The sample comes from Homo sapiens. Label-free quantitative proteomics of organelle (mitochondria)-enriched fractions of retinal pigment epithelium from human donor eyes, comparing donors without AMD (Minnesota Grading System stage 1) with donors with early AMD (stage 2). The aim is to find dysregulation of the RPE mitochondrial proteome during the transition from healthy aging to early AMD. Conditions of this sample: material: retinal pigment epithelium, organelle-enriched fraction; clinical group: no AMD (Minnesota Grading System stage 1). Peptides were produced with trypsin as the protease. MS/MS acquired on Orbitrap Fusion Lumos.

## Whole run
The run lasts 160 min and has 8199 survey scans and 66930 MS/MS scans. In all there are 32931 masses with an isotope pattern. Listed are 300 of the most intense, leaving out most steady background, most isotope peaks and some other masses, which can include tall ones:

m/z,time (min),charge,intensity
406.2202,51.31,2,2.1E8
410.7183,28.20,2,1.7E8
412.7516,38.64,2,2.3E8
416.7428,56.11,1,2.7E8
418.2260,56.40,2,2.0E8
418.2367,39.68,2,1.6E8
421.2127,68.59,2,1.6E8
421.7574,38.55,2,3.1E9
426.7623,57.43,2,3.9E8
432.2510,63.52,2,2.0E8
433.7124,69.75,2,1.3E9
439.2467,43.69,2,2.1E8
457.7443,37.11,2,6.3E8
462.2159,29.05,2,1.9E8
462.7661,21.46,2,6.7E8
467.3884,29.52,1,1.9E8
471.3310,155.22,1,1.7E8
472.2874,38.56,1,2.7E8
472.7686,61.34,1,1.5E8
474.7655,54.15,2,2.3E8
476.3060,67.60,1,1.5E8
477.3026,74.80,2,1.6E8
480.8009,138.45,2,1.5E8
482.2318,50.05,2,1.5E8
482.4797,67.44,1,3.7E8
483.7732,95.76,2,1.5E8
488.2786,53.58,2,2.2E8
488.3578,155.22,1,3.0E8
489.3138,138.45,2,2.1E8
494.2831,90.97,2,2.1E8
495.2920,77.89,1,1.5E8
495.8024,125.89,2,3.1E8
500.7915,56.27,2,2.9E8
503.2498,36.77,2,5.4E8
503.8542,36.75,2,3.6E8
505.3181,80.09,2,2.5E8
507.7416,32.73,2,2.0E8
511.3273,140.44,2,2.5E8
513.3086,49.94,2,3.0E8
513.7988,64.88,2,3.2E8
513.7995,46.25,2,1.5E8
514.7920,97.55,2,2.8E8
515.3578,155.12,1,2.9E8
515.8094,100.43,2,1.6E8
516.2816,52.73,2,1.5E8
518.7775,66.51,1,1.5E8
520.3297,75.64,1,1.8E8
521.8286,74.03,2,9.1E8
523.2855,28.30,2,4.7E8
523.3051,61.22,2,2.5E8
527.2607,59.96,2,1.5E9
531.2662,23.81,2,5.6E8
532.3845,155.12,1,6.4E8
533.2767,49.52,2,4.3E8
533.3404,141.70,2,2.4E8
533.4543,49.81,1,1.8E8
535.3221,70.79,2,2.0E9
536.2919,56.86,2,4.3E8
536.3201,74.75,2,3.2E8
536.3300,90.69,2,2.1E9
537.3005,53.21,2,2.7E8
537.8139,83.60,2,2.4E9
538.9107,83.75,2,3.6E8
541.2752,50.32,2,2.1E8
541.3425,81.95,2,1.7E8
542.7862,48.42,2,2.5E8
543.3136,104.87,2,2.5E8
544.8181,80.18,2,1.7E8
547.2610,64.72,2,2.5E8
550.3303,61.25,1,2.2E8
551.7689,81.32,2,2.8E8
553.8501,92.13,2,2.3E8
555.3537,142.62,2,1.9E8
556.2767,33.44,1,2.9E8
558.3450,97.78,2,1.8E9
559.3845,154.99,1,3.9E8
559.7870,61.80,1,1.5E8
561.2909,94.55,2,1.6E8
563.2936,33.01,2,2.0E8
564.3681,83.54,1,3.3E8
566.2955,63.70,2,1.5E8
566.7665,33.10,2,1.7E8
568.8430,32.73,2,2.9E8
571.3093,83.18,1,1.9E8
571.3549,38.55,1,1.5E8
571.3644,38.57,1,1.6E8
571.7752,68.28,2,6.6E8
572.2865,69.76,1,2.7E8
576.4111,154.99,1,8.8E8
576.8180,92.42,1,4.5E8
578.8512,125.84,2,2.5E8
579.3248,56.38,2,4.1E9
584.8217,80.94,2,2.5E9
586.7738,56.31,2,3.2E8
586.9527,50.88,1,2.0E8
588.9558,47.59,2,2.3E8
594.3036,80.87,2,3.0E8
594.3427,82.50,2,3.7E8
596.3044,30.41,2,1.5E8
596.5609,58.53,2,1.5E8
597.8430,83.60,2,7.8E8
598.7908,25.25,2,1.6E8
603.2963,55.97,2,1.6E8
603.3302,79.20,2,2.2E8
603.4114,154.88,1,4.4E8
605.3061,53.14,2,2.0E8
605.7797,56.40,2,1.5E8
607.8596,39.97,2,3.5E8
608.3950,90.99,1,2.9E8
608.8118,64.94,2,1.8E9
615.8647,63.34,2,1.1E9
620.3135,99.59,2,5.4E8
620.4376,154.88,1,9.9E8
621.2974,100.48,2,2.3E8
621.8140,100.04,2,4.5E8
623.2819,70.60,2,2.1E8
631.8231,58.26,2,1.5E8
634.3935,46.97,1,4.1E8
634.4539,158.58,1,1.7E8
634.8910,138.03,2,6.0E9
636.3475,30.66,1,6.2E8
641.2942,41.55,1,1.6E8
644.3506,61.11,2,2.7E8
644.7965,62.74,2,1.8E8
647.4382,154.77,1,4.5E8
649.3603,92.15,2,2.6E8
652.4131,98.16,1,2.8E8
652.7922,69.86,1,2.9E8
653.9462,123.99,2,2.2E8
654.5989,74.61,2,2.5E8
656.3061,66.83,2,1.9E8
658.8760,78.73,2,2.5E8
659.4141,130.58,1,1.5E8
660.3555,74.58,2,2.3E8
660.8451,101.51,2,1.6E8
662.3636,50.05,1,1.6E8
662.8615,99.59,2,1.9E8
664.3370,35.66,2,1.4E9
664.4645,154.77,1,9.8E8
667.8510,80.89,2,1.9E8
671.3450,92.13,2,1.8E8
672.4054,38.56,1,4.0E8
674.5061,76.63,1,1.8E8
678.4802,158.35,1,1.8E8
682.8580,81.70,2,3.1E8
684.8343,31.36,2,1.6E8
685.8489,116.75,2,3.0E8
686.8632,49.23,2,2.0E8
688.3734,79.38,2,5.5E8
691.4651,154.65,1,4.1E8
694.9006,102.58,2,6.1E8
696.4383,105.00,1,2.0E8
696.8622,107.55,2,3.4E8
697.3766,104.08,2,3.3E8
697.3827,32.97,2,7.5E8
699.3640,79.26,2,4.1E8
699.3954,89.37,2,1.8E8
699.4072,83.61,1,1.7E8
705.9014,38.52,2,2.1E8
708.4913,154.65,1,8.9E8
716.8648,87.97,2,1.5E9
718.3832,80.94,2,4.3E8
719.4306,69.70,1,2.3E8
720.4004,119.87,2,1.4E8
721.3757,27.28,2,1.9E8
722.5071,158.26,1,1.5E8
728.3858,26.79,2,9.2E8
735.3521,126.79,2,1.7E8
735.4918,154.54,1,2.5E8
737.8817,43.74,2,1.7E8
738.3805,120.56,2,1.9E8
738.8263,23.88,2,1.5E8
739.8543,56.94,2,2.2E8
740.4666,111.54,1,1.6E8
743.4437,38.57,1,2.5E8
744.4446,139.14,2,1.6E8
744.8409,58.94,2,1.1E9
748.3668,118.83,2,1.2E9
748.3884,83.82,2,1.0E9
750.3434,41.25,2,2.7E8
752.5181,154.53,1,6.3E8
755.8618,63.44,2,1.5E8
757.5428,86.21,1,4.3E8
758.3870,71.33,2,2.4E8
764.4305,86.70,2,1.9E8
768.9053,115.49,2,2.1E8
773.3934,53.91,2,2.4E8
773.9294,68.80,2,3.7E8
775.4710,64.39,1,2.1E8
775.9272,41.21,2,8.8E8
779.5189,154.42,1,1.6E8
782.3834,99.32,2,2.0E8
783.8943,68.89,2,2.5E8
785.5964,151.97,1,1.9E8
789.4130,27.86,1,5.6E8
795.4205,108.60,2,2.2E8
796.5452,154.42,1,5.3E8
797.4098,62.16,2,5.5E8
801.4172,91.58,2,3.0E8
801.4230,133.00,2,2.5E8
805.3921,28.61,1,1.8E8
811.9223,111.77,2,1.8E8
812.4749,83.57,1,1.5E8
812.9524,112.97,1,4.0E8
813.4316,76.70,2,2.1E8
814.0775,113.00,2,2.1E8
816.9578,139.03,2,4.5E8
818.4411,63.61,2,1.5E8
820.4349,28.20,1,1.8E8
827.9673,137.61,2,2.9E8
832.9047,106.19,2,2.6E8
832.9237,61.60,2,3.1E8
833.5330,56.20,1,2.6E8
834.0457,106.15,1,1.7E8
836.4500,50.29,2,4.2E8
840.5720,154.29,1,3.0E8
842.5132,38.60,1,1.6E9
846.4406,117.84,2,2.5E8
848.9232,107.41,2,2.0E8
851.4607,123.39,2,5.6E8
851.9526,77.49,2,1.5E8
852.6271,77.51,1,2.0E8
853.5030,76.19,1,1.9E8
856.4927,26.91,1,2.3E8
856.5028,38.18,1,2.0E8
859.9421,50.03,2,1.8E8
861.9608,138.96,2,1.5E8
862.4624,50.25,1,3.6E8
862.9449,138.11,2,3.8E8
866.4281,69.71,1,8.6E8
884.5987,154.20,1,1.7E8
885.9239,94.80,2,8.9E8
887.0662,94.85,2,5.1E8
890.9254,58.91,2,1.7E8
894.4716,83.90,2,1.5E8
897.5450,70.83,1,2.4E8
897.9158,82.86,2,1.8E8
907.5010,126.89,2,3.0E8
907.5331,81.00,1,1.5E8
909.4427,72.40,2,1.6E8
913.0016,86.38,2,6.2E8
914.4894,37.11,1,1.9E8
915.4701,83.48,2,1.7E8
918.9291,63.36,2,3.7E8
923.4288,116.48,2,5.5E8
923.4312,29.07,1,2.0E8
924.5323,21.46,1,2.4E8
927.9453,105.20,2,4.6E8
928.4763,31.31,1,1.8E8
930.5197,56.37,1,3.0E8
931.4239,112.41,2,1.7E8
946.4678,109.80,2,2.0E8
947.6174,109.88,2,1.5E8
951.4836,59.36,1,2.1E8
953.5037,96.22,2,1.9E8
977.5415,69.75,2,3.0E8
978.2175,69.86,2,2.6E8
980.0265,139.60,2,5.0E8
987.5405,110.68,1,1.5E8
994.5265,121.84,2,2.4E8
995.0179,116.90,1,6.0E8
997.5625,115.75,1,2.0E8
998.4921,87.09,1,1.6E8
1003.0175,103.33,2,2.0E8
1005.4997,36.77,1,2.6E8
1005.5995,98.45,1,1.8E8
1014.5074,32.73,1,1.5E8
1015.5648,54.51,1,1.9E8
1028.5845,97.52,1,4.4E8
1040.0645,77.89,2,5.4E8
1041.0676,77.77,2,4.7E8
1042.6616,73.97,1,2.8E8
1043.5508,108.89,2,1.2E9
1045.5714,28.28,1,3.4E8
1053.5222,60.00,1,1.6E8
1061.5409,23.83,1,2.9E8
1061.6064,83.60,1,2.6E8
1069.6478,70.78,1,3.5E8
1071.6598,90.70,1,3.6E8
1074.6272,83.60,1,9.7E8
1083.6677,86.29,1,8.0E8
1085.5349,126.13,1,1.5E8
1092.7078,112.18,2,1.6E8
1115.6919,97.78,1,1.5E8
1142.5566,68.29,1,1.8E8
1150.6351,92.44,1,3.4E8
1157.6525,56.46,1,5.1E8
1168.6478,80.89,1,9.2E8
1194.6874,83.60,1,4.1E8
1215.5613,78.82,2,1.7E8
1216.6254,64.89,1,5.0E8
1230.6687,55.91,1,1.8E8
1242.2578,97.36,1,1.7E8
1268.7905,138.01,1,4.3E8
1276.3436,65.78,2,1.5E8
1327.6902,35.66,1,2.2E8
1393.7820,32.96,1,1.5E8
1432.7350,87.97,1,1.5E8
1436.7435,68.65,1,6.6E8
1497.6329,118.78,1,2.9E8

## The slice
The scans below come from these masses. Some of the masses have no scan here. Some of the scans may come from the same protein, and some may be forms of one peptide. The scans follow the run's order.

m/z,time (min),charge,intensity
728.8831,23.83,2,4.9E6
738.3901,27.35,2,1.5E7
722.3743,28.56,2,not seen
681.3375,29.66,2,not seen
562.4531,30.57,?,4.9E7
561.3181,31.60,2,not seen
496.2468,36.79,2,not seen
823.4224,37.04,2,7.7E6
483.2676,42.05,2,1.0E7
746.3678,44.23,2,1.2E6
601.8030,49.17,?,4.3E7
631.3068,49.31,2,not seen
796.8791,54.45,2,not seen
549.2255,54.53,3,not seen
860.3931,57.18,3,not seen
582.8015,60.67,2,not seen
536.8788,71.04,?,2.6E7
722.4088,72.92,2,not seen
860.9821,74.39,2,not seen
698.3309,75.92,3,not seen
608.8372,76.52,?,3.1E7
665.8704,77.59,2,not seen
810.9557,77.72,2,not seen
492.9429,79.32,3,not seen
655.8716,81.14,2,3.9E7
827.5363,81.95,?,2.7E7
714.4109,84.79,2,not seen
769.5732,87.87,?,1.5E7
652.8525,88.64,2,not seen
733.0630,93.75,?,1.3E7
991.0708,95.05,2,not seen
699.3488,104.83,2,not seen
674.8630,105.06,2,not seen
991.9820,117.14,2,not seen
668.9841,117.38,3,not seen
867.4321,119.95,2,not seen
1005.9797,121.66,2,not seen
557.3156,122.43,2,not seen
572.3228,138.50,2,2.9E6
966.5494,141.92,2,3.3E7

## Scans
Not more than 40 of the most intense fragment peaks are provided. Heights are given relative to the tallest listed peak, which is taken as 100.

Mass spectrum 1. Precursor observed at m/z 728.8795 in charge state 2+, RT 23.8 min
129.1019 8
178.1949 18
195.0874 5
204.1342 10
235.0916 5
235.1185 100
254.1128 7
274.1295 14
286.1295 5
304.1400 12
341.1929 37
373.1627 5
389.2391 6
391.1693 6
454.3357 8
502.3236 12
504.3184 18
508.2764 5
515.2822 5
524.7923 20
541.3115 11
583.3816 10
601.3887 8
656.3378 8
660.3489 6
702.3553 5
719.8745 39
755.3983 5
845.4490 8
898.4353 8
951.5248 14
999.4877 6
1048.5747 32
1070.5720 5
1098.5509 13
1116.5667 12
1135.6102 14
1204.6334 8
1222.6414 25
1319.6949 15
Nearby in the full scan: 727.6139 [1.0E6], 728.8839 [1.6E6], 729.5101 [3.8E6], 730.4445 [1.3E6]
Candidate: HPSSPPVVDTVHGK
ID confidence: 99%
Peak labels:
129.1019: y1-18
195.0874: internal HG
204.1342: y2
235.1185: b2
304.1400: b3-18
341.1929: y3
391.1693: b4-18
508.2764: internal PPVVD
524.7923: y10^2
541.3115: y5
656.3378: y6
660.3489: y13^2
702.3553: b7
719.8745: parent-18^2
755.3983: y7
898.4353: b9-18
951.5248: y9
999.4877: b10-18
1048.5747: y10
1098.5509: b11-18
1116.5667: b11
1135.6102: y11
1204.6334: y12-18
1222.6414: y12
1319.6949: y13

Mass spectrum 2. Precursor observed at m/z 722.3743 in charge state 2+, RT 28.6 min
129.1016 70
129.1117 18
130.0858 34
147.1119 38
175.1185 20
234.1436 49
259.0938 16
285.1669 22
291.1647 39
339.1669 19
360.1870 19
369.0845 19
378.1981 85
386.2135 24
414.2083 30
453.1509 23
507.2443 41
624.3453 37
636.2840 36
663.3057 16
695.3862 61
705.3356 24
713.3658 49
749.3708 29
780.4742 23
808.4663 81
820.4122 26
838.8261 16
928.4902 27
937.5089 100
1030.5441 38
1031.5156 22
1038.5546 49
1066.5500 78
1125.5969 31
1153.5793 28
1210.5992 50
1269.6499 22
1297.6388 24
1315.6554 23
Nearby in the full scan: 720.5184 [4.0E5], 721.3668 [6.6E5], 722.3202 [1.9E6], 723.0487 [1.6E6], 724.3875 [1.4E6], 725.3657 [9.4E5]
Candidate: AGREPLALEESGSK
ID confidence: 99%
Peak labels:
129.1016: y1-18
129.1117: immonium R
130.0858: y1-17
147.1119: y1
234.1436: y2
259.0938: internal EE
285.1669: b3
291.1647: y3
360.1870: y4-18
378.1981: y4
386.2135: a4
414.2083: b4
507.2443: y5
624.3453: b6
636.2840: y6
695.3862: b7
713.3658: parent-18^2
749.3708: y7
780.4742: a8
808.4663: b8
820.4122: y8
937.5089: b9
1030.5441: y10
1038.5546: a10
1066.5500: b10
1153.5793: b11
1210.5992: b12
1269.6499: a13
1297.6388: b13

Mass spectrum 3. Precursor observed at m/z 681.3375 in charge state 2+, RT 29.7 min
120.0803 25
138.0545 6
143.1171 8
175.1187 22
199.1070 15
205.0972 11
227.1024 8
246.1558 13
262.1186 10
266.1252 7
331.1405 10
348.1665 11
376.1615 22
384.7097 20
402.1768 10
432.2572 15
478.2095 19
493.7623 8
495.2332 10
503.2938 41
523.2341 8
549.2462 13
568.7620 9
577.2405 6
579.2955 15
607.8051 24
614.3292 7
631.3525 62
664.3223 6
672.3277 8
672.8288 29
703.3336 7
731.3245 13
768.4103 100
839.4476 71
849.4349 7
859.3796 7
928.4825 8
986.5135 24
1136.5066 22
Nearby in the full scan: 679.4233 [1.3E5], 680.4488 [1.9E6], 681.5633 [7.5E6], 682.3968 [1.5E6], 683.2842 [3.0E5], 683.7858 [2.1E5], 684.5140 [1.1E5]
Candidate: FGGNFAHQASVAR
ID confidence: 99%
Peak labels:
120.0803: immonium F
175.1187: y1
205.0972: b2
246.1558: y2
262.1186: b3
266.1252: internal HQ
348.1665: a4
376.1615: b4
384.7097: y7^2
432.2572: y4
493.7623: y9^2
495.2332: a5
503.2938: y5
523.2341: b5
577.2405: b6-17
579.2955: y11^2
607.8051: y12^2
614.3292: y6-17
631.3525: y6
672.3277: parent-18^2
672.8288: parent-17^2
703.3336: a7
731.3245: b7
768.4103: y7
839.4476: y8
859.3796: b8
986.5135: y9

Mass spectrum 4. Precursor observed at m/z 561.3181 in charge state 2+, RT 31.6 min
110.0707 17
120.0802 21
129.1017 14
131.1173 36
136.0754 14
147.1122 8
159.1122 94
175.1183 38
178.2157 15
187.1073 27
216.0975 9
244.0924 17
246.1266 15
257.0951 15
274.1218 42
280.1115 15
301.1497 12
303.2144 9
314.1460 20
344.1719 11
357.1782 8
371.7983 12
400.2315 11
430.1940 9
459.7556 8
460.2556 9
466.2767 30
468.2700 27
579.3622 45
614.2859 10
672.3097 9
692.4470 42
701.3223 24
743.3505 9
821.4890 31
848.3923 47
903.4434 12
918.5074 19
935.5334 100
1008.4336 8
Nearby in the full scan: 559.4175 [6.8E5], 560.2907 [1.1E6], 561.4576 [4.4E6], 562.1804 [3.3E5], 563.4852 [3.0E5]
Candidate: SVNELIYKR
ID confidence: 99%
Peak labels:
136.0754: immonium Y
159.1122: a2
175.1183: y1
187.1073: b2
216.0975: internal NE-28
244.0924: internal NE
301.1497: b3
303.2144: y2
357.1782: internal NEL
430.1940: b4
459.7556: y7-17^2
460.2556: y7-17^2 isotope
466.2767: y3
468.2700: y7^2
579.3622: y4
692.4470: y5
821.4890: y6
918.5074: y7-17
935.5334: y7

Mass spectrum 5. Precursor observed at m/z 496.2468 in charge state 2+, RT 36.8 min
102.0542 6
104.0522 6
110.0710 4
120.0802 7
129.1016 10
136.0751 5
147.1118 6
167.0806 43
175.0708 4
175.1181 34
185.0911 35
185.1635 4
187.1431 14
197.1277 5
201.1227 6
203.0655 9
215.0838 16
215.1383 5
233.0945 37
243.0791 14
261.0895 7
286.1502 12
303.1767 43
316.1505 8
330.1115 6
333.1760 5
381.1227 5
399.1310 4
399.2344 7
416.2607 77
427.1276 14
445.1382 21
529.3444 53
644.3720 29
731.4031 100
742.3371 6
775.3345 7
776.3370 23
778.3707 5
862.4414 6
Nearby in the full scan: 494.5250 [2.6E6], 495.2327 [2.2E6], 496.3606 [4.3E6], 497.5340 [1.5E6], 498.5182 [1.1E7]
Candidate: EMSDIIQR
ID confidence: 99%
Peak labels:
102.0542: a1
104.0522: immonium M
175.0708: internal SD-28
175.1181: y1
203.0655: internal SD
233.0945: a2
243.0791: b2-18
261.0895: b2
286.1502: y2-17
303.1767: y2
316.1505: internal SDI
330.1115: b3-18
399.2344: y3-17
416.2607: y3
445.1382: b4-18
529.3444: y4
644.3720: y5
731.4031: y6
862.4414: y7

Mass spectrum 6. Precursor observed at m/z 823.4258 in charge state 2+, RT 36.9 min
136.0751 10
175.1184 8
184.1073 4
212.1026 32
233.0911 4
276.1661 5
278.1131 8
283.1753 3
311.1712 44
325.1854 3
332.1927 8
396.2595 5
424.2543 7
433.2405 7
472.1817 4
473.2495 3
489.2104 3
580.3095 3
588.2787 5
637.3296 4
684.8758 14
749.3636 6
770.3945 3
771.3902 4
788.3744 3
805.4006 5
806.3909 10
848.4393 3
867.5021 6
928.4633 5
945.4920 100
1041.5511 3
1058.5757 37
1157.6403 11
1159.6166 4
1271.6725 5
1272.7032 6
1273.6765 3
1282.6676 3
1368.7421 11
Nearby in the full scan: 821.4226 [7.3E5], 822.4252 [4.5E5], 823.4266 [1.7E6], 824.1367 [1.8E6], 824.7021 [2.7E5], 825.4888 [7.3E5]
Candidate: YNPNVLPVQC[+57.0215]TGKR
ID confidence: 99%
Peak labels:
136.0751: immonium Y
175.1184: y1
184.1073: internal NP-28
212.1026: internal NP
278.1131: b2
311.1712: internal PNV
325.1854: internal PVQ
424.2543: internal PNVL
472.1817: b4-17
473.2495: y8^2
489.2104: b4
588.2787: b5
684.8758: y12^2
749.3636: y6
848.4393: y7
928.4633: y8-17
945.4920: y8
1041.5511: y9-17
1058.5757: y9
1157.6403: y10
1271.6725: y11
1368.7421: y12

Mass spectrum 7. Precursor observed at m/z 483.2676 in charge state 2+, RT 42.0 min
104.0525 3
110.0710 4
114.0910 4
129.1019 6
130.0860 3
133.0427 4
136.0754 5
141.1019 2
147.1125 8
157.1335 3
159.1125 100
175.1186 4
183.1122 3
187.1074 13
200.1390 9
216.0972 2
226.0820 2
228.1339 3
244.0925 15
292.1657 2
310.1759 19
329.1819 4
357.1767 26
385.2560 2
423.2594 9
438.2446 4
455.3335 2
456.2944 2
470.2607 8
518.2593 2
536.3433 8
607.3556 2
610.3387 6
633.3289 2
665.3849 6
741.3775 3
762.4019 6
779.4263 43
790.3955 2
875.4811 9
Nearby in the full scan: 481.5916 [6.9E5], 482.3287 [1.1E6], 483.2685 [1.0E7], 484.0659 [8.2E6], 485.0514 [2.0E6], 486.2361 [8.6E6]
Relative to scan 4, the neutral mass is about 156.10 Da lighter. The peaks in common include scan 4's b2. Moved by the same mass: that scan's y2 to 147.1125 (y1 here), y3 to 310.1759 (y2 here), y4 to 423.2594 (y3 here), y5 to 536.3433 (y4 here), y6 to 665.3849 (y5 here).
Candidate: SVNELIYK
ID confidence: 99%
Peak labels:
129.1019: y1-18
130.0860: y1-17
136.0754: immonium Y
147.1125: y1
159.1125: a2
187.1074: b2
216.0972: internal NE-28
226.0820: internal NE-18
244.0925: internal NE
292.1657: y2-18
310.1759: y2
357.1767: internal NEL
423.2594: y3
470.2607: internal NELI
536.3433: y4
665.3849: y5
762.4019: y6-17
779.4263: y6

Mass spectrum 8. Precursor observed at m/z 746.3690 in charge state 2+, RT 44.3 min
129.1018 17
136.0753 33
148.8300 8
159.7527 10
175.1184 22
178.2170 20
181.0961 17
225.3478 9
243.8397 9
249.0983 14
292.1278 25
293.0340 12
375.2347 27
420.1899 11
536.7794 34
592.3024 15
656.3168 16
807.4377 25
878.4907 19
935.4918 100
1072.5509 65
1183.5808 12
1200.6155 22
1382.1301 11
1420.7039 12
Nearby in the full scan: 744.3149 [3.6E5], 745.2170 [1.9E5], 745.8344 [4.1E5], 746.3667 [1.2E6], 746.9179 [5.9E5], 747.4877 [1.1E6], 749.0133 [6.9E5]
Candidate: YQQHGAGLFDVTR
ID confidence: 99%
Peak labels:
136.0753: immonium Y
175.1184: y1
292.1278: b2
375.2347: y3
420.1899: b3
536.7794: y10^2
807.4377: y7
935.4918: y9
1072.5509: y10
1183.5808: y11-17
1200.6155: y11

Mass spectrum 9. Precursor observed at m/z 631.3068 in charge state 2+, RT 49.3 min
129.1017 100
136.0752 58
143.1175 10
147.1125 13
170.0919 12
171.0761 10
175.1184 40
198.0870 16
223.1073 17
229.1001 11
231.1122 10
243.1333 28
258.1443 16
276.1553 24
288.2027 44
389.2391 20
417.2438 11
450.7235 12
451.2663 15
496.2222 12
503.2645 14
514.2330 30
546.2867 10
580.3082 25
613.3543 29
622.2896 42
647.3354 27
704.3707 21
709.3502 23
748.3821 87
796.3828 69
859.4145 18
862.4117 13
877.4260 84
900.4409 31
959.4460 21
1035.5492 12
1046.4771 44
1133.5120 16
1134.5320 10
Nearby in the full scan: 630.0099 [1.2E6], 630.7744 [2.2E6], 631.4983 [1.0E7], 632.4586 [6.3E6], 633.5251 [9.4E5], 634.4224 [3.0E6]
Candidate: C[+39.9949]LKETTEEIR
ID confidence: 75%
Also possible: anything else (confidence 25%)
Peak labels:
175.1184: y1
229.1001: a2
288.2027: y2
417.2438: y3
496.2222: b4-18
503.2645: y8^2
514.2330: b4
546.2867: y4
647.3354: y5
748.3821: y6
859.4145: y7-18
877.4260: y7

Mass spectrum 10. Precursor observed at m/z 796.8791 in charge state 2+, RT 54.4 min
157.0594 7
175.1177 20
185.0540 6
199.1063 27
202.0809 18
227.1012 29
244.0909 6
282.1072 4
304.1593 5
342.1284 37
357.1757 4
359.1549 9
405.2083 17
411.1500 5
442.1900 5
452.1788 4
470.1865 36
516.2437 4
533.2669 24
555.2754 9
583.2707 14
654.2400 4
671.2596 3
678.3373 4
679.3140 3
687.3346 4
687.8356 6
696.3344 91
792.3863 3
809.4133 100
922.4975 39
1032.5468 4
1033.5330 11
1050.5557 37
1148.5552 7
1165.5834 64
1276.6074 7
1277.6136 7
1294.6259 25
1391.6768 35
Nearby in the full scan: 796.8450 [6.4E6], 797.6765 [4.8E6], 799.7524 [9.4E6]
Candidate: SNPEDQILYQTER
ID confidence: 99%
Peak labels:
175.1177: y1
185.0540: b2-17
199.1063: internal PE-28
202.0809: b2
227.1012: internal PE
244.0909: internal DQ
282.1072: b3-17
304.1593: y2
342.1284: internal PED
357.1757: internal DQI
359.1549: internal QTE
405.2083: y3
411.1500: b4-17
470.1865: internal PEDQ
516.2437: y4-17
533.2669: y4
583.2707: internal PEDQI
654.2400: b6-17
671.2596: b6
687.3346: y11-18^2
687.8356: y11-17^2
696.3344: y5
792.3863: y6-17
809.4133: y6
922.4975: y7
1032.5468: y8-18
1033.5330: y8-17
1050.5557: y8
1148.5552: y9-17
1165.5834: y9
1276.6074: y10-18
1277.6136: y10-18 isotope
1294.6259: y10
1391.6768: y11

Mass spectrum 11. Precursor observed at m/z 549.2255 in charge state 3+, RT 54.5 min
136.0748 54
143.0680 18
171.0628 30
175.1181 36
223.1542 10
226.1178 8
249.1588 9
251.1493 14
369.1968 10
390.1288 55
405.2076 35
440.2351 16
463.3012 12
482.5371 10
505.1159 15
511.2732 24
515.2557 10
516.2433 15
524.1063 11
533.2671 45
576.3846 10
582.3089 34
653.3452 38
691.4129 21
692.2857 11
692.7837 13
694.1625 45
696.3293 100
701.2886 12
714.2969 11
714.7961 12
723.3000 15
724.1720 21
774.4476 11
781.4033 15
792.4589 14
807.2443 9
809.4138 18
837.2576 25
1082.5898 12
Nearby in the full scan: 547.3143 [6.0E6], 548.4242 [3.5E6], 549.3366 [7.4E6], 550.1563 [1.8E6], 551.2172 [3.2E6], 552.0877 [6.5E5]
Relative to scan 10, this peptide measures about 52.91 Da heavier. The peaks in common include that scan's y1, y3, y4, y5 and y6. Shifted by that mass: scan 10's b6 to 724.1720.
Candidate: SNPEDQILYQTER plus an iron(III) ion in place of three protons (+52.911 Da), site not determined
ID confidence: 90%
Peak labels:
136.0748: immonium Y
175.1181: y1
405.2076: y3
515.2557: y4-18
516.2433: y4-17
533.2671: y4
696.3293: y5
724.1720: b6
809.4138: y6
837.2576: b7

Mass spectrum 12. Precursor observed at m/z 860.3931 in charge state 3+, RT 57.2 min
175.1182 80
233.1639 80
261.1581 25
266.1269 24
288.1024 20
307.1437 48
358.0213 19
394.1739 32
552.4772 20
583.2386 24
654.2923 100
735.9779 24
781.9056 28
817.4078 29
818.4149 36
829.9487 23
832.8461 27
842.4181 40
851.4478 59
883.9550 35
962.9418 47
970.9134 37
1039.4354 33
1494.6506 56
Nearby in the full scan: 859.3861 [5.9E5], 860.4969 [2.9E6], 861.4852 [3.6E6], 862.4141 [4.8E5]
Candidate: FIIGAHGC[+57.0215]EVPVEDREDPYSC[+57.0215]K at M+1
ID confidence: 60%
Also possible: anything else (confidence 40%)
Peak labels:
233.1639: a2
261.1581: b2
307.1437: y2
394.1739: y3
654.2923: y5
962.9418: b17^2
1494.6506: y12

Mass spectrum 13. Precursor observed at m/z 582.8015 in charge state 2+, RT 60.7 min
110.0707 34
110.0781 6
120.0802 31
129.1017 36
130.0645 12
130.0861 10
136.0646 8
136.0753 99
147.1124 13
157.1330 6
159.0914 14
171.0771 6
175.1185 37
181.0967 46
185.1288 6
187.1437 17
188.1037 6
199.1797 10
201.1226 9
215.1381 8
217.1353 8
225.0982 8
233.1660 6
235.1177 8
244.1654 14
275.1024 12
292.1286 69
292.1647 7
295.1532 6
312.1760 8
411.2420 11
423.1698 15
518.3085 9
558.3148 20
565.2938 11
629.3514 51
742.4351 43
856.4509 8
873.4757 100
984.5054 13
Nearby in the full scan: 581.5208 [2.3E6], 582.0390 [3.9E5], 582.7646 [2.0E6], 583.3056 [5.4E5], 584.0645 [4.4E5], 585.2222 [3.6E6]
Candidate: YQMLAFVHR
ID confidence: 99%
Peak labels:
110.0707: immonium H
120.0802: immonium F
136.0753: immonium Y
157.1330: internal LA-28
175.1185: y1
185.1288: internal LA
275.1024: b2-17
292.1286: b2
295.1532: y2-17
312.1760: y2
411.2420: y3
423.1698: b3
558.3148: y4
629.3514: y5
742.4351: y6
856.4509: y7-17
873.4757: y7
984.5054: y8-17

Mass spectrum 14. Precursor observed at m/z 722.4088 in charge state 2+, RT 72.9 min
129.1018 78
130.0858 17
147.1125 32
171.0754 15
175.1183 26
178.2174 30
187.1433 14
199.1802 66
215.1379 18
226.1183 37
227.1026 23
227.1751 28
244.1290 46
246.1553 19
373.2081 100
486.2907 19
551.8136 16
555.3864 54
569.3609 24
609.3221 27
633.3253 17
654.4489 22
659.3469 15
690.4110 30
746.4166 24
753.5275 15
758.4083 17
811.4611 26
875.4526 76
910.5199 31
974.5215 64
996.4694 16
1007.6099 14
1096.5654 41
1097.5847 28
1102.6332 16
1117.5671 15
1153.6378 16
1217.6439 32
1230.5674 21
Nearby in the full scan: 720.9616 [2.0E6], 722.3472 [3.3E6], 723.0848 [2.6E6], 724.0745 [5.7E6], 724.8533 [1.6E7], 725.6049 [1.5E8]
Candidate: LLDKVELM[+15.9949]LPEK
ID confidence: 99%
Peak labels:
129.1018: y1-18
130.0858: y1-17
147.1125: y1
199.1802: a2
227.1026: internal PE
227.1751: b2
244.1290: internal DK
373.2081: y3
486.2907: y4
551.8136: y9^2
569.3609: b5
609.3221: y10^2
633.3253: y5
690.4110: parent-64^2
746.4166: y6
875.4526: y7
910.5199: y8-64
974.5215: y8
1007.6099: b9-64
1153.6378: y10-64
1217.6439: y10

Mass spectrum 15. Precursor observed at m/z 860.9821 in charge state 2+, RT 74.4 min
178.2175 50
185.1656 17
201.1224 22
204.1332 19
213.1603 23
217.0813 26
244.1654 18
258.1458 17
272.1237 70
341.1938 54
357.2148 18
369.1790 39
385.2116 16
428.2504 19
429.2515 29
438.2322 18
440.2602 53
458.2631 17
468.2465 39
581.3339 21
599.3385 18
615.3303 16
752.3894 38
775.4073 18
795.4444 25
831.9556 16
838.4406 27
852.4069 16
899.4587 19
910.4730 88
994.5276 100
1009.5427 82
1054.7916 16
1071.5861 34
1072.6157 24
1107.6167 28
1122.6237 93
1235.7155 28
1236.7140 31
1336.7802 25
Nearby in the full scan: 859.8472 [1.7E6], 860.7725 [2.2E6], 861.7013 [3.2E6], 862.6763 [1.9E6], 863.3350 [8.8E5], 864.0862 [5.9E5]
Candidate: VGDITILVN[+0.9840]NAAVVHGK
ID confidence: 98%
Peak labels:
185.1656: internal LV-28
204.1332: y2
213.1603: internal LV
272.1237: b3
341.1938: y3
357.2148: a4
385.2116: b4
440.2602: y4
468.2465: b5-18
581.3339: b6-18
599.3385: b6
795.4444: y8
910.4730: y9
1009.5427: y10
1122.6237: y11
1235.7155: y12
1236.7140: y12 isotope

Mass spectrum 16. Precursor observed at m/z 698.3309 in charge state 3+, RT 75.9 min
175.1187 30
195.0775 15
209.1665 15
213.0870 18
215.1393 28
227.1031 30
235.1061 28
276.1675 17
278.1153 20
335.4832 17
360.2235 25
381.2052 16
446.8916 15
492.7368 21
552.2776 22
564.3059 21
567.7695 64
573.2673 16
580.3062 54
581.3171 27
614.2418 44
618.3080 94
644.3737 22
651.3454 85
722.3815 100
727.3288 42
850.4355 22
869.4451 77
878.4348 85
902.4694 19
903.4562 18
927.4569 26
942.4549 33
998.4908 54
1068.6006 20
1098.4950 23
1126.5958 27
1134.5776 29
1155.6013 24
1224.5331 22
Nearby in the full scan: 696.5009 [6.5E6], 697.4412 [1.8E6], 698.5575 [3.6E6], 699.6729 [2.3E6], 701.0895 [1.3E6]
Candidate: [-17.0265]-QEPGSNEEIKEFAAGYNVK
ID confidence: 90%
Peak labels:
213.0870: a2
227.1031: internal EP
278.1153: internal YN
360.2235: y3
580.3062: y5
614.2418: internal PGSNEE
618.3080: y17^3
651.3454: y6
722.3815: y7
869.4451: y8
878.4348: y16^2
998.4908: y9
1126.5958: y10
1224.5331: b11

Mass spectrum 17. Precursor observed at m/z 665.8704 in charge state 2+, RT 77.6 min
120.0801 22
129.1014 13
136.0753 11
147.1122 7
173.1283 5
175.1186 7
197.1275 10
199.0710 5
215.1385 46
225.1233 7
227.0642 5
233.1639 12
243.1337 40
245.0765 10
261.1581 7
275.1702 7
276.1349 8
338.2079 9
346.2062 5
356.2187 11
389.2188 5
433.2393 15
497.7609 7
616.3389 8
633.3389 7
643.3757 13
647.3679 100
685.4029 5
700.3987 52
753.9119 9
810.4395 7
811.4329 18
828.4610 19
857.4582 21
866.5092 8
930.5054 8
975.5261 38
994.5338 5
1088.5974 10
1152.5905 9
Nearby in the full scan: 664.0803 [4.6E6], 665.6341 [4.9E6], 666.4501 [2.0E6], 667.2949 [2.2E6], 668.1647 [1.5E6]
Candidate: EIIFQGPISAAGK
ID confidence: 99%
Peak labels:
120.0801: immonium F
129.1014: y1-18
147.1122: y1
215.1385: a2
225.1233: b2-18
233.1639: internal IF-28
243.1337: b2
261.1581: internal IF
275.1702: y3
276.1349: internal FQ
338.2079: b3-18
346.2062: y4
356.2187: b3
389.2188: internal IFQ
433.2393: y5
643.3757: y7
700.3987: y8
810.4395: y9-18
811.4329: y9-17
828.4610: y9
975.5261: y10
1088.5974: y11

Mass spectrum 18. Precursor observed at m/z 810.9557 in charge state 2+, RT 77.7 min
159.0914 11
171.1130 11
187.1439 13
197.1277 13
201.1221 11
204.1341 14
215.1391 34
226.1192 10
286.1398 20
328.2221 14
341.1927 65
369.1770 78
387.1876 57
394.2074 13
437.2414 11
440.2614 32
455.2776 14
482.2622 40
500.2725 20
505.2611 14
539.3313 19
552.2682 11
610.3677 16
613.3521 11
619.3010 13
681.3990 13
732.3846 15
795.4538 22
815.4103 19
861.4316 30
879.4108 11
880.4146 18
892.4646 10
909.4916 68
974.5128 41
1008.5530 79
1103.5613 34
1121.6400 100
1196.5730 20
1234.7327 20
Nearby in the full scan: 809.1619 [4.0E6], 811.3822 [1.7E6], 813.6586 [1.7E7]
Relative to scan 15, this peptide measures about 100.05 Da lighter. The peaks in common include scan 15's y2, y3, y4 and y8. Shifted by that mass: scan 15's y10 to 909.4916 (y9 here).
Candidate: GDITILVNNAAVVHGK
ID confidence: 99%
Peak labels:
171.1130: internal AV
187.1439: internal IT-28
197.1277: internal IT-18
204.1341: y2
215.1391: internal IT
286.1398: b3
328.2221: internal ITI
341.1927: y3
369.1770: b4-18
387.1876: b4
440.2614: y4
482.2622: b5-18
500.2725: b5
539.3313: y5
610.3677: y6
613.3521: b6
681.3990: y7
795.4538: y8
892.4646: y9-17
909.4916: y9
1008.5530: y10
1121.6400: y11
1234.7327: y12

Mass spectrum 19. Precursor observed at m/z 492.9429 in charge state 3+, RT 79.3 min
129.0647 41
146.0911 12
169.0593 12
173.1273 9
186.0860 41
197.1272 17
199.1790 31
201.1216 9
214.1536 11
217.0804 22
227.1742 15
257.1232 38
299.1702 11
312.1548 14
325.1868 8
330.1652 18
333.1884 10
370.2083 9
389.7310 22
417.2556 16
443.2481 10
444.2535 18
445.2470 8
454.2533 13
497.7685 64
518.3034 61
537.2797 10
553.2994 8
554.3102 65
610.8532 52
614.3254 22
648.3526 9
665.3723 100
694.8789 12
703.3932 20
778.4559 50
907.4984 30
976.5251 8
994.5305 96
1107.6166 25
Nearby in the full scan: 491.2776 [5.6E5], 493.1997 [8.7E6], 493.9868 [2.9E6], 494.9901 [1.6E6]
Candidate: AGQLLSELFTNRK
ID confidence: 70%
Also possible: AGQLISELFTNRK (confidence 30%)
Leucine and isoleucine cannot be told apart here.
Peak labels for the leading candidate:
129.0647: b2
173.1273: internal LS-28
186.0860: internal GQ
199.1790: internal LL-28
201.1216: internal LS
217.0804: internal SE
227.1742: internal LL
257.1232: b3
299.1702: internal GQL
312.1548: internal LSE-18
330.1652: internal LSE
333.1884: y5^2
370.2083: b4
389.7310: y6^2
417.2556: y3
443.2481: internal LLSE
445.2470: y7-18^2
454.2533: y7^2
497.7685: y8^2
518.3034: y4
553.2994: b6-17
554.3102: y9^2
610.8532: y10^2
665.3723: y5
694.8789: y12-17^2
703.3932: y12^2
778.4559: y6
907.4984: y7
976.5251: y8-18
994.5305: y8
1107.6166: y9

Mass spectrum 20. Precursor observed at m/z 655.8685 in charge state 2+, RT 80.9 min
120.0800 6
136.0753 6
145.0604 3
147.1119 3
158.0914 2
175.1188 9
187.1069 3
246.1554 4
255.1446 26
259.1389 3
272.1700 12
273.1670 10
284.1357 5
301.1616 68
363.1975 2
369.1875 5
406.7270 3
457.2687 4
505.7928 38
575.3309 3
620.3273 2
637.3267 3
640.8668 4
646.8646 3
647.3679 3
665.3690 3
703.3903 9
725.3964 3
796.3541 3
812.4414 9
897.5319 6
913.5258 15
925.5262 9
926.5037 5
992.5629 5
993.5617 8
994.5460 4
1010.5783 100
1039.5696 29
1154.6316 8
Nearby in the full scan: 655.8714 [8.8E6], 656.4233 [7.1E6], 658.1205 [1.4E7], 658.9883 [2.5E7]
Candidate: SGRPPLGFLNPR
ID confidence: 99%
Peak labels:
120.0800: immonium F
145.0604: b2
158.0914: y1-17
175.1188: y1
255.1446: y2-17
272.1700: y2
273.1670: a3
284.1357: b3-17
301.1616: b3
369.1875: y3-17
406.7270: b8^2
457.2687: y8^2
505.7928: y9^2
575.3309: y10-17^2
646.8646: parent-18^2
647.3679: parent-18^2 isotope
665.3690: b7
703.3903: y6
812.4414: b8
897.5319: a9
913.5258: y8
925.5262: b9
1010.5783: y9
1039.5696: b10

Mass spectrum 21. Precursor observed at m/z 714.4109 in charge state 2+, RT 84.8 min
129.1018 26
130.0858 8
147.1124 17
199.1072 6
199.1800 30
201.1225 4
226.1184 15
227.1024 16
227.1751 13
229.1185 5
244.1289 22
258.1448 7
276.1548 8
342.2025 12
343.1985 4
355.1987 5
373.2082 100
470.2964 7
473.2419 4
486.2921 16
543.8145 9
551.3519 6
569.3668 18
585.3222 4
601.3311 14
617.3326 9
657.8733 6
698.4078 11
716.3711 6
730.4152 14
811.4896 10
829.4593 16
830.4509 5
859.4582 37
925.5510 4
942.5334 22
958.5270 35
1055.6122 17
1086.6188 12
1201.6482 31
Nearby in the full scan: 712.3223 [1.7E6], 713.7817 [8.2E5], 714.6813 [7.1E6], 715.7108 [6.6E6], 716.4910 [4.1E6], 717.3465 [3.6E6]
Against scan 14, this peptide measures about 16.00 Da lighter. The peaks in common include that scan's b2, b5, y1, y3 and y4. Moved by the same mass, divided by the ion's charge: scan 14's y5 to 617.3326, y6 to 730.4152, y7 to 859.4582, y8 to 958.5270, y9^2 to 543.8145.
Candidate: LLDKVELMLPEK
ID confidence: 99%
Peak labels:
129.1018: y1-18
130.0858: y1-17
147.1124: y1
199.1072: internal PE-28
199.1800: a2
201.1225: internal LD-28
227.1024: internal PE
227.1751: b2
229.1185: internal LD
244.1289: internal DK
258.1448: y2-18
276.1548: y2
342.2025: b3
343.1985: internal DKV
355.1987: y3-18
373.2082: y3
470.2964: b4
473.2419: internal VELM
486.2921: y4
543.8145: y9^2
551.3519: b5-18
569.3668: b5
601.3311: y10^2
617.3326: y5
657.8733: y11^2
698.4078: b6
730.4152: y6
811.4896: b7
859.4582: y7
942.5334: b8
958.5270: y8
1055.6122: b9
1086.6188: y9
1201.6482: y10

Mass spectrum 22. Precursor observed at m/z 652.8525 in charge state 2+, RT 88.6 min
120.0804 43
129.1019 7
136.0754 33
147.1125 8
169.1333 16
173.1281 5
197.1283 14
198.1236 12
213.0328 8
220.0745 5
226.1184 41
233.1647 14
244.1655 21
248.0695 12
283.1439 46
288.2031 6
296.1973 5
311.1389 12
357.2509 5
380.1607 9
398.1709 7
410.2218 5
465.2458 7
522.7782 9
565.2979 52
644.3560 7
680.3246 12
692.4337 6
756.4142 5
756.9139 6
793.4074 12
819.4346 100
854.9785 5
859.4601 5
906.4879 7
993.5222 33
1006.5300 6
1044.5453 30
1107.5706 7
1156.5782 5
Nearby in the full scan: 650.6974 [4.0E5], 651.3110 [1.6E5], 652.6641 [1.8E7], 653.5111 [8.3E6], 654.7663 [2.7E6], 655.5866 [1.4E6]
Candidate: FLPQPFTGEIR
ID confidence: 90%
Peak labels:
120.0804: immonium F
233.1647: a2
288.2031: y2
410.2218: y7^2
465.2458: y8-18^2
522.7782: y9^2
819.4346: y7
1044.5453: y9
Looks chimeric with: FYSLLDPSYAK, charge 2, m/z 652.33; its peaks: y1 147.1125, b2 311.1389, b3 398.1709, y5 565.2979, y6 680.3246, y7 793.4074, y8 906.4879, y9 993.5222

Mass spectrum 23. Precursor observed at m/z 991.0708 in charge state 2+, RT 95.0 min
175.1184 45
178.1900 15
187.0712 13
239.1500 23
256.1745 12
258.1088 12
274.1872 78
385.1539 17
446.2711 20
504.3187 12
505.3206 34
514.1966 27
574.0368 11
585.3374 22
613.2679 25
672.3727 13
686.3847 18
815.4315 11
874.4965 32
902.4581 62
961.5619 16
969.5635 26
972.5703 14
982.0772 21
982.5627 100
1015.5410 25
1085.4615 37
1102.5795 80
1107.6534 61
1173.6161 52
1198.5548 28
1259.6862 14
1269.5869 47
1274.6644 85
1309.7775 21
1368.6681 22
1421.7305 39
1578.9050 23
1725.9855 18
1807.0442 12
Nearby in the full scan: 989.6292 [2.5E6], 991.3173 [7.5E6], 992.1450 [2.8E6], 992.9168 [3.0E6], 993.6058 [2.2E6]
Candidate: VRFPNLFPPLKPETVAR
ID confidence: 90%
Peak labels:
175.1184: y1
239.1500: b2-17
256.1745: b2
446.2711: y4
672.3727: y6
874.4965: b7
982.0772: parent-18^2
982.5627: parent-17^2
1107.6534: y10
1309.7775: b11
1578.9050: y14
1725.9855: y15
1807.0442: b16
Looks chimeric with: ADMDQFTASISETPVDVR, charge 2, m/z 991.46; its peaks: b2 187.0712, y2 274.1872, y5 585.3374, y6 686.3847, y7 815.4315, y8 902.4581, y9 1015.5410, y10 1102.5795, y11 1173.6161, y12 1274.6644, y13 1421.7305

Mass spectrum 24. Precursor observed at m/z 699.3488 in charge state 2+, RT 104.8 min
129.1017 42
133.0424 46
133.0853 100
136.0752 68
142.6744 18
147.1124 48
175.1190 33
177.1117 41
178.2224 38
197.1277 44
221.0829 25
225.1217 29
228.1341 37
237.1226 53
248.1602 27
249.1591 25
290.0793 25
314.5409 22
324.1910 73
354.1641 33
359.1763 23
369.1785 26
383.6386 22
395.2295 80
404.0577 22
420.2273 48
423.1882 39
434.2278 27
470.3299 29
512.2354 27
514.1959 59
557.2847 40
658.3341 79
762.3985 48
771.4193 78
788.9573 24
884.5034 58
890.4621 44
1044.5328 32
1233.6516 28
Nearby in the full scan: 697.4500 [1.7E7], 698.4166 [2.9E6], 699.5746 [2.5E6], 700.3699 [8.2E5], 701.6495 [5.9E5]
Candidate: [-17.0265]-QLEC[+57.0215]LLTHC[+57.0215]IK
ID confidence: 99%
Peak labels:
129.1017: y1-18
133.0424: immonium C(cam)
147.1124: y1
197.1277: a2
225.1217: b2
354.1641: b3
420.2273: y3
514.1959: b4
557.2847: y4
658.3341: y5
771.4193: y6
884.5034: y7
1044.5328: y8

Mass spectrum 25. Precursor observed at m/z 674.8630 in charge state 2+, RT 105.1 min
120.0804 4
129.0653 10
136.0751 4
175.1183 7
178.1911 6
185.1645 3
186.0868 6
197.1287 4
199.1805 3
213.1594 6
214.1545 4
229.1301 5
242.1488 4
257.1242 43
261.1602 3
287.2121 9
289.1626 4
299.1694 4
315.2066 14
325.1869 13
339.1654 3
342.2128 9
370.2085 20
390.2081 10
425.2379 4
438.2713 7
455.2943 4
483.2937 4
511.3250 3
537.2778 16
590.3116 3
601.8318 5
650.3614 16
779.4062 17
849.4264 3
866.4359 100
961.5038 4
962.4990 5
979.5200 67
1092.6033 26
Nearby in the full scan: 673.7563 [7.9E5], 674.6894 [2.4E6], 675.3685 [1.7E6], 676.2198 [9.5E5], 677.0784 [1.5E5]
Candidate: AGQLLSELFTNR
ID confidence: 70%
Also possible: AGQLISELFTNR (confidence 30%)
Leucine and isoleucine cannot be told apart here.
Peak labels for the leading candidate:
120.0804: immonium F
129.0653: b2
175.1183: y1
186.0868: internal GQ
214.1545: internal QL-28
229.1301: a3
242.1488: internal QL
257.1242: b3
261.1602: internal LF
289.1626: y2
299.1694: internal GQL
342.2128: a4
370.2085: b4
390.2081: y3
455.2943: a5
483.2937: b5
537.2778: y4
601.8318: y10-18^2
650.3614: y5
779.4062: y6
866.4359: y7
961.5038: y8-18
962.4990: y8-17
979.5200: y8
1092.6033: y9

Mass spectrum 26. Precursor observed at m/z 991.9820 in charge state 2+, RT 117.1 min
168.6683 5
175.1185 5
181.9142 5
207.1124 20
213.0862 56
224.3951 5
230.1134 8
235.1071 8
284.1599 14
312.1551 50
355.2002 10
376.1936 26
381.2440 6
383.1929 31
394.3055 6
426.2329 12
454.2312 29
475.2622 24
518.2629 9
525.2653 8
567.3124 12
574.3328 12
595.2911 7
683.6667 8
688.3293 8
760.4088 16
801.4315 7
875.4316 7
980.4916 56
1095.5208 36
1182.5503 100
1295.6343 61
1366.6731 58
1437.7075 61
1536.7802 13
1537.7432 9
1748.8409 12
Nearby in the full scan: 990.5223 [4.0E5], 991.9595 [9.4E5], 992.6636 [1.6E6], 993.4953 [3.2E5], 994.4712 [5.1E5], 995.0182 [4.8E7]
Candidate: AYPDVAALSDGYWVVSNR
ID confidence: 99%
Peak labels:
175.1185: y1
207.1124: a2
213.0862: internal PD
235.1071: b2
312.1551: internal PDV
376.1936: y3
383.1929: internal PDVA
454.2312: internal PDVAA
475.2622: y4
567.3124: internal PDVAAL
574.3328: y5
688.3293: b7
760.4088: y6
980.4916: y8
1095.5208: y9
1182.5503: y10
1295.6343: y11
1366.6731: y12
1437.7075: y13
1536.7802: y14

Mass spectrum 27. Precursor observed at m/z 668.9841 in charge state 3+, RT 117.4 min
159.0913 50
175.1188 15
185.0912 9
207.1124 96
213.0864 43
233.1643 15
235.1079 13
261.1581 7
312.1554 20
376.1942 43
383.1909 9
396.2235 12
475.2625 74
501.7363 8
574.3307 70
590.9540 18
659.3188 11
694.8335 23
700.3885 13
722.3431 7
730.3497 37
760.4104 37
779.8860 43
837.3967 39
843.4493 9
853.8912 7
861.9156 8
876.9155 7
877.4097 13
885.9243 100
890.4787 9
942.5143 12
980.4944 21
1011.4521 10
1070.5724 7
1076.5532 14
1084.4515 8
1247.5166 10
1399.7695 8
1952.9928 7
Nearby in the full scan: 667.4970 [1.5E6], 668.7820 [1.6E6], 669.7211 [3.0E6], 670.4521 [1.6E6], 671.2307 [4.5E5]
Compared with scan 26, the neutral mass is about 21.98 Da heavier. Recurring here: scan 26's b2, y1, y3, y4, y5, y6 and y8.
Candidate: AYPDVAALSDGYWVVSNR plus a sodium ion in place of a proton (+21.982 Da), site not determined
ID confidence: 90%
Peak labels:
159.0913: immonium W
175.1188: y1
185.0912: internal PD-28
207.1124: a2
213.0864: internal PD
235.1079: b2
312.1554: internal PDV
376.1942: y3
383.1909: internal PDVA
475.2625: y4
574.3307: y5
590.9540: y16^3
659.3188: y11^2
694.8335: y12^2
730.3497: y13^2
760.4104: y6
779.8860: y14^2
837.3967: y15^2
876.9155: y16-18^2
877.4097: y16-17^2
885.9243: y16^2
980.4944: y8

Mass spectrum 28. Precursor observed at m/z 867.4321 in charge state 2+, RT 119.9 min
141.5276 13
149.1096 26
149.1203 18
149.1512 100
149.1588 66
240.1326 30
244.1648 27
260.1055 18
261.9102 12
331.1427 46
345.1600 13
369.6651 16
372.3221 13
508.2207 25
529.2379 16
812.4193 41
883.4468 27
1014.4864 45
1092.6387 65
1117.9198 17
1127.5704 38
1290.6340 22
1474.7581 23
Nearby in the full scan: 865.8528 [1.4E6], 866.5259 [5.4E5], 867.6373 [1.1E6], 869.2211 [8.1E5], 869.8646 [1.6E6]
Candidate: VC[+57.0215]ALYIMAGTVD[-18.0106]DVPK
ID confidence: 35%
Also possible: VC[+57.0215]ALYIMAGTVDD[-18.0106]VPK (confidence 35%); VC[+57.0215]ALYIMAGT[-18.0106]VDDVPK (confidence 15%)
The doubt is over which residue is modified.
Peak labels for the leading candidate:
244.1648: y2
260.1055: b2
331.1427: b3
345.1600: internal C[+57.0215]AL
508.2207: internal C[+57.0215]ALY
812.4193: y8
883.4468: y9
1014.4864: y10
1127.5704: y11
1290.6340: y12
1474.7581: y14

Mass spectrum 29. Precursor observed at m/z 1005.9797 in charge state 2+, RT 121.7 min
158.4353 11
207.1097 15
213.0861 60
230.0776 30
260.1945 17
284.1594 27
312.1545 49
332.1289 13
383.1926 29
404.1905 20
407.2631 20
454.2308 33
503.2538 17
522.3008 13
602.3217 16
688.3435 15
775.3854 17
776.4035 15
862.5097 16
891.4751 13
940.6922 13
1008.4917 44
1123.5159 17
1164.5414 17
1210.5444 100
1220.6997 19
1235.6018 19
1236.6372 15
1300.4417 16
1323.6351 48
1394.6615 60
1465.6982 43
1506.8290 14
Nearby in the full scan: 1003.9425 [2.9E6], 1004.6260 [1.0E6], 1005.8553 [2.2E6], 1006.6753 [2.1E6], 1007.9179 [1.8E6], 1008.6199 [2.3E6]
Against scan 26, the neutral mass is about 28.00 Da heavier. The peaks in common include scan 26's b7. Shifted by that mass: scan 26's y3 to 404.1905, y4 to 503.2538, y5 to 602.3217, y8 to 1008.4917, y9 to 1123.5159.
Candidate: AYPDVAALSDGYWVVS[+27.9949]NR
ID confidence: 85%
Also possible: anything else (confidence 15%)
Peak labels:
207.1097: a2
213.0861: internal PD
230.0776: internal S[+27.9949]N
312.1545: internal PDV
383.1926: internal PDVA
404.1905: y3
454.2308: internal PDVAA
503.2538: y4
602.3217: y5
688.3435: b7
1008.4917: y8
1123.5159: y9
1210.5444: y10
1323.6351: y11
1394.6615: y12
1465.6982: y13

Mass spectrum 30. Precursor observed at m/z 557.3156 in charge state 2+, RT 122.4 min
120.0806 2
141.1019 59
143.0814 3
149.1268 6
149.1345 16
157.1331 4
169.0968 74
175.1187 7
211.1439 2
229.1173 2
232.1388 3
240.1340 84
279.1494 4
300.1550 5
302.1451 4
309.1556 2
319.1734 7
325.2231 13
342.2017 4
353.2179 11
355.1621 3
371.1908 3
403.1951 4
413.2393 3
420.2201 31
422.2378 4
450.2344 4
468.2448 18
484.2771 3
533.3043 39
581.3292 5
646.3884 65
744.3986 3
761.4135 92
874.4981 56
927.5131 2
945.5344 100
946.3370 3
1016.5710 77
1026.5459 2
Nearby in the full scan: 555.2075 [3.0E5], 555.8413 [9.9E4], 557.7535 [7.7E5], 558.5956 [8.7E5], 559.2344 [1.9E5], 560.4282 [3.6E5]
Candidate: PAALDLITSGR
ID confidence: 99%
Peak labels:
141.1019: a2
143.0814: internal AA
169.0968: b2
175.1187: y1
229.1173: internal LD
232.1388: y2
240.1340: b3
300.1550: internal ALD
302.1451: y3-17
319.1734: y3
325.2231: a4
342.2017: internal LDL
353.2179: b4
371.1908: internal AALD
403.1951: y4-17
413.2393: internal ALDL
420.2201: y4
450.2344: b5-18
468.2448: b5
533.3043: y5
581.3292: b6
646.3884: y6
761.4135: y7
874.4981: y8
945.5344: y9
1016.5710: y10

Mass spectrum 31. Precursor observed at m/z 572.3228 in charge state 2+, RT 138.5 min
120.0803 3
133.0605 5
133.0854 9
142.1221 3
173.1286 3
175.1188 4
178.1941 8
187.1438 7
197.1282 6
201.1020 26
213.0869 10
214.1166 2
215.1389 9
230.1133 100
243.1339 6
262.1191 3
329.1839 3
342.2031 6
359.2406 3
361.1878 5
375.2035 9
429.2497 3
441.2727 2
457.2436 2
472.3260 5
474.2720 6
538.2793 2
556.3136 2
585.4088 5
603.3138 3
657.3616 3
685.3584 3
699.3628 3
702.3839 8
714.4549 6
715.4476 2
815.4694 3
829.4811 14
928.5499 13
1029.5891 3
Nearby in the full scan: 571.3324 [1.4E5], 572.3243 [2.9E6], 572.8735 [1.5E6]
Candidate: IEVVNFLVPN
ID confidence: 99%
Peak labels:
120.0803: immonium F
133.0605: y1
197.1282: internal VP
213.0869: y2-17
215.1389: a2
230.1133: y2
243.1339: b2
262.1191: internal NF
329.1839: y3
342.2031: b3
361.1878: internal VNF
375.2035: internal NFL
441.2727: b4
474.2720: internal VNFL
685.3584: b6-17
702.3839: b6
815.4694: b7

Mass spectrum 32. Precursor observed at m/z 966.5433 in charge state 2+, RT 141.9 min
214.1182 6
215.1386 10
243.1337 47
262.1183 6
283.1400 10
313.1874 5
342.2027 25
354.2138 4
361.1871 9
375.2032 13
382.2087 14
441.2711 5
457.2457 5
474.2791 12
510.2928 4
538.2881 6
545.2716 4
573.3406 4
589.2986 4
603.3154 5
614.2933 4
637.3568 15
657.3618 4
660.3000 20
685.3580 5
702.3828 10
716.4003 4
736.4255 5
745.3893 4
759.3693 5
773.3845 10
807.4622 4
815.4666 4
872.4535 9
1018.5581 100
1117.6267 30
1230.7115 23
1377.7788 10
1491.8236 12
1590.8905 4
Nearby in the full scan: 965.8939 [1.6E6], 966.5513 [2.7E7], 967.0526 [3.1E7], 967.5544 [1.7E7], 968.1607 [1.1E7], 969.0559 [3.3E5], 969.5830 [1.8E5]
Against scan 31, this peptide measures about 788.44 Da heavier. Shared peaks include scan 31's b2, b3, b4, b6 and b7. Moved by the same mass: that scan's y2 to 1018.5581 (y9 here), y3 to 1117.6267 (y10 here).
Candidate: IEVVNFLVPNAVYDIVK
ID confidence: 99%
Peak labels:
214.1182: internal VN
215.1386: a2
243.1337: b2
262.1183: internal NF
283.1400: internal PNA
313.1874: internal VVN
342.2027: b3
361.1871: internal VNF
375.2032: internal NFL
382.2087: internal VPNA
441.2711: b4
538.2881: b5-17
545.2716: internal PNAVY
637.3568: y5
660.3000: internal PNAVYD
685.3580: b6-17
702.3828: b6
736.4255: y6
807.4622: y7
815.4666: b7
1018.5581: y9
1117.6267: y10
1230.7115: y11
1377.7788: y12
1491.8236: y13
1590.8905: y14

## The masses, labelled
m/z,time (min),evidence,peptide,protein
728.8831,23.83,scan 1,HPSSPPVVDTVHGK,CES1
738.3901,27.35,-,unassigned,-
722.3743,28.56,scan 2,AGREPLALEESGSK,ABR
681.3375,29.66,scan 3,FGGNFAHQASVAR,TPP1
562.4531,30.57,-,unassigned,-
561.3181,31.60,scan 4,SVNELIYKR,RPL7
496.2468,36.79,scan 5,EMSDIIQR,GNAT1
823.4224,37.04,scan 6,YNPNVLPVQC[+57.0215]TGKR,ATP1B1
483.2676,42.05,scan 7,SVNELIYK,RPL7
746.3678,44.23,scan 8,YQQHGAGLFDVTR,TPP1
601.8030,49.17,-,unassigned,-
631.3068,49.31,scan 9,C[+39.9949]LKETTEEIR (uncertain),"DHRS3, if the peptide is right"
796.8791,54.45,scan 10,SNPEDQILYQTER,MLEC
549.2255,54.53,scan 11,"SNPEDQILYQTER, carrying an iron(III) ion in place of three protons (+52.911 Da) at an undetermined site",MLEC
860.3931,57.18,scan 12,FIIGAHGC[+57.0215]EVPVEDREDPYSC[+57.0215]K at M+1 (uncertain),"B3GALNT2, if the peptide is right"
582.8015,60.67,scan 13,YQMLAFVHR,GIT2
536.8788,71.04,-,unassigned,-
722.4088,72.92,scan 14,LLDKVELM[+15.9949]LPEK,MPC2
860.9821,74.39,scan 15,VGDITILVN[+0.9840]NAAVVHGK,DHRS3
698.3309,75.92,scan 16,[-17.0265]-QEPGSNEEIKEFAAGYNVK,GPX4
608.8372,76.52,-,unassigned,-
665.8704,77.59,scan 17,EIIFQGPISAAGK,SYNM
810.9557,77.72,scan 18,GDITILVNNAAVVHGK,DHRS3
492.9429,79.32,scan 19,AGQLLSELFTNRK (I or L uncertain),CES1 (or a close relative)
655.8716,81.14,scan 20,SGRPPLGFLNPR,TPP1
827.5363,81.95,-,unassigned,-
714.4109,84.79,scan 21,LLDKVELMLPEK,MPC2
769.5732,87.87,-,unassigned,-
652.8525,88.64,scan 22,FLPQPFTGEIR,NAAA
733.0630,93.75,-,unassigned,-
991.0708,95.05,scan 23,VRFPNLFPPLKPETVAR,DHRS3
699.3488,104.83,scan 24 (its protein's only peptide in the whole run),[-17.0265]-QLEC[+57.0215]LLTHC[+57.0215]IK,GNPTAB (rests on one peptide)
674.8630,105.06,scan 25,AGQLLSELFTNR (I or L uncertain),CES1 (or a close relative)
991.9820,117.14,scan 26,AYPDVAALSDGYWVVSNR,TPP1
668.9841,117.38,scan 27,AYPDVAALSDGYWVVSNR with a sodium ion in place of a proton (+21.982 Da); the site is not settled,TPP1
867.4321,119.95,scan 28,VC[+57.0215]ALYIMAGTVD[-18.0106]DVPK (site uncertain),MLEC
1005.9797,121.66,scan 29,AYPDVAALSDGYWVVS[+27.9949]NR,TPP1
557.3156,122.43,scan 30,PAALDLITSGR,EHHADH
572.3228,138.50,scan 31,IEVVNFLVPN,ERLIN2
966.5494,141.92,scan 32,IEVVNFLVPNAVYDIVK,ERLIN2

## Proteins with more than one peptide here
- Scans 1, 19 and 25: 3 peptides of Liver carboxylesterase 1 (CES1, P23141). These scans cover residues 19-32 and 93-105 of its 567 residues. 2 of the peptides could also come from a close relative.
- Scans 3, 8, 20, 26, 27 and 29: 4 peptides of Tripeptidyl-peptidase 1 (TPP1, O14773). These scans cover residues 247-259, 448-465, 495-506 and 508-520 of its 563 residues.
- Scans 4 and 7: 2 peptides of Large ribosomal subunit protein uL30 (RPL7, P18124). These scans cover residues 149-157 of its 248 residues.
- Scans 10, 11 and 28: 2 peptides of Malectin (MLEC, Q14165). These scans cover residues 91-103 and 205-220 of its 292 residues.
- Scans 15, 18 and 23: 3 peptides of Short-chain dehydrogenase/reductase 3 (DHRS3, O75911). These scans cover residues 114-130 and 232-248 of its 302 residues. Scan 9 may belong here too.
- Scans 31 and 32: 2 peptides of Erlin-2 (ERLIN2, O94905). These scans cover residues 89-105 of its 339 residues.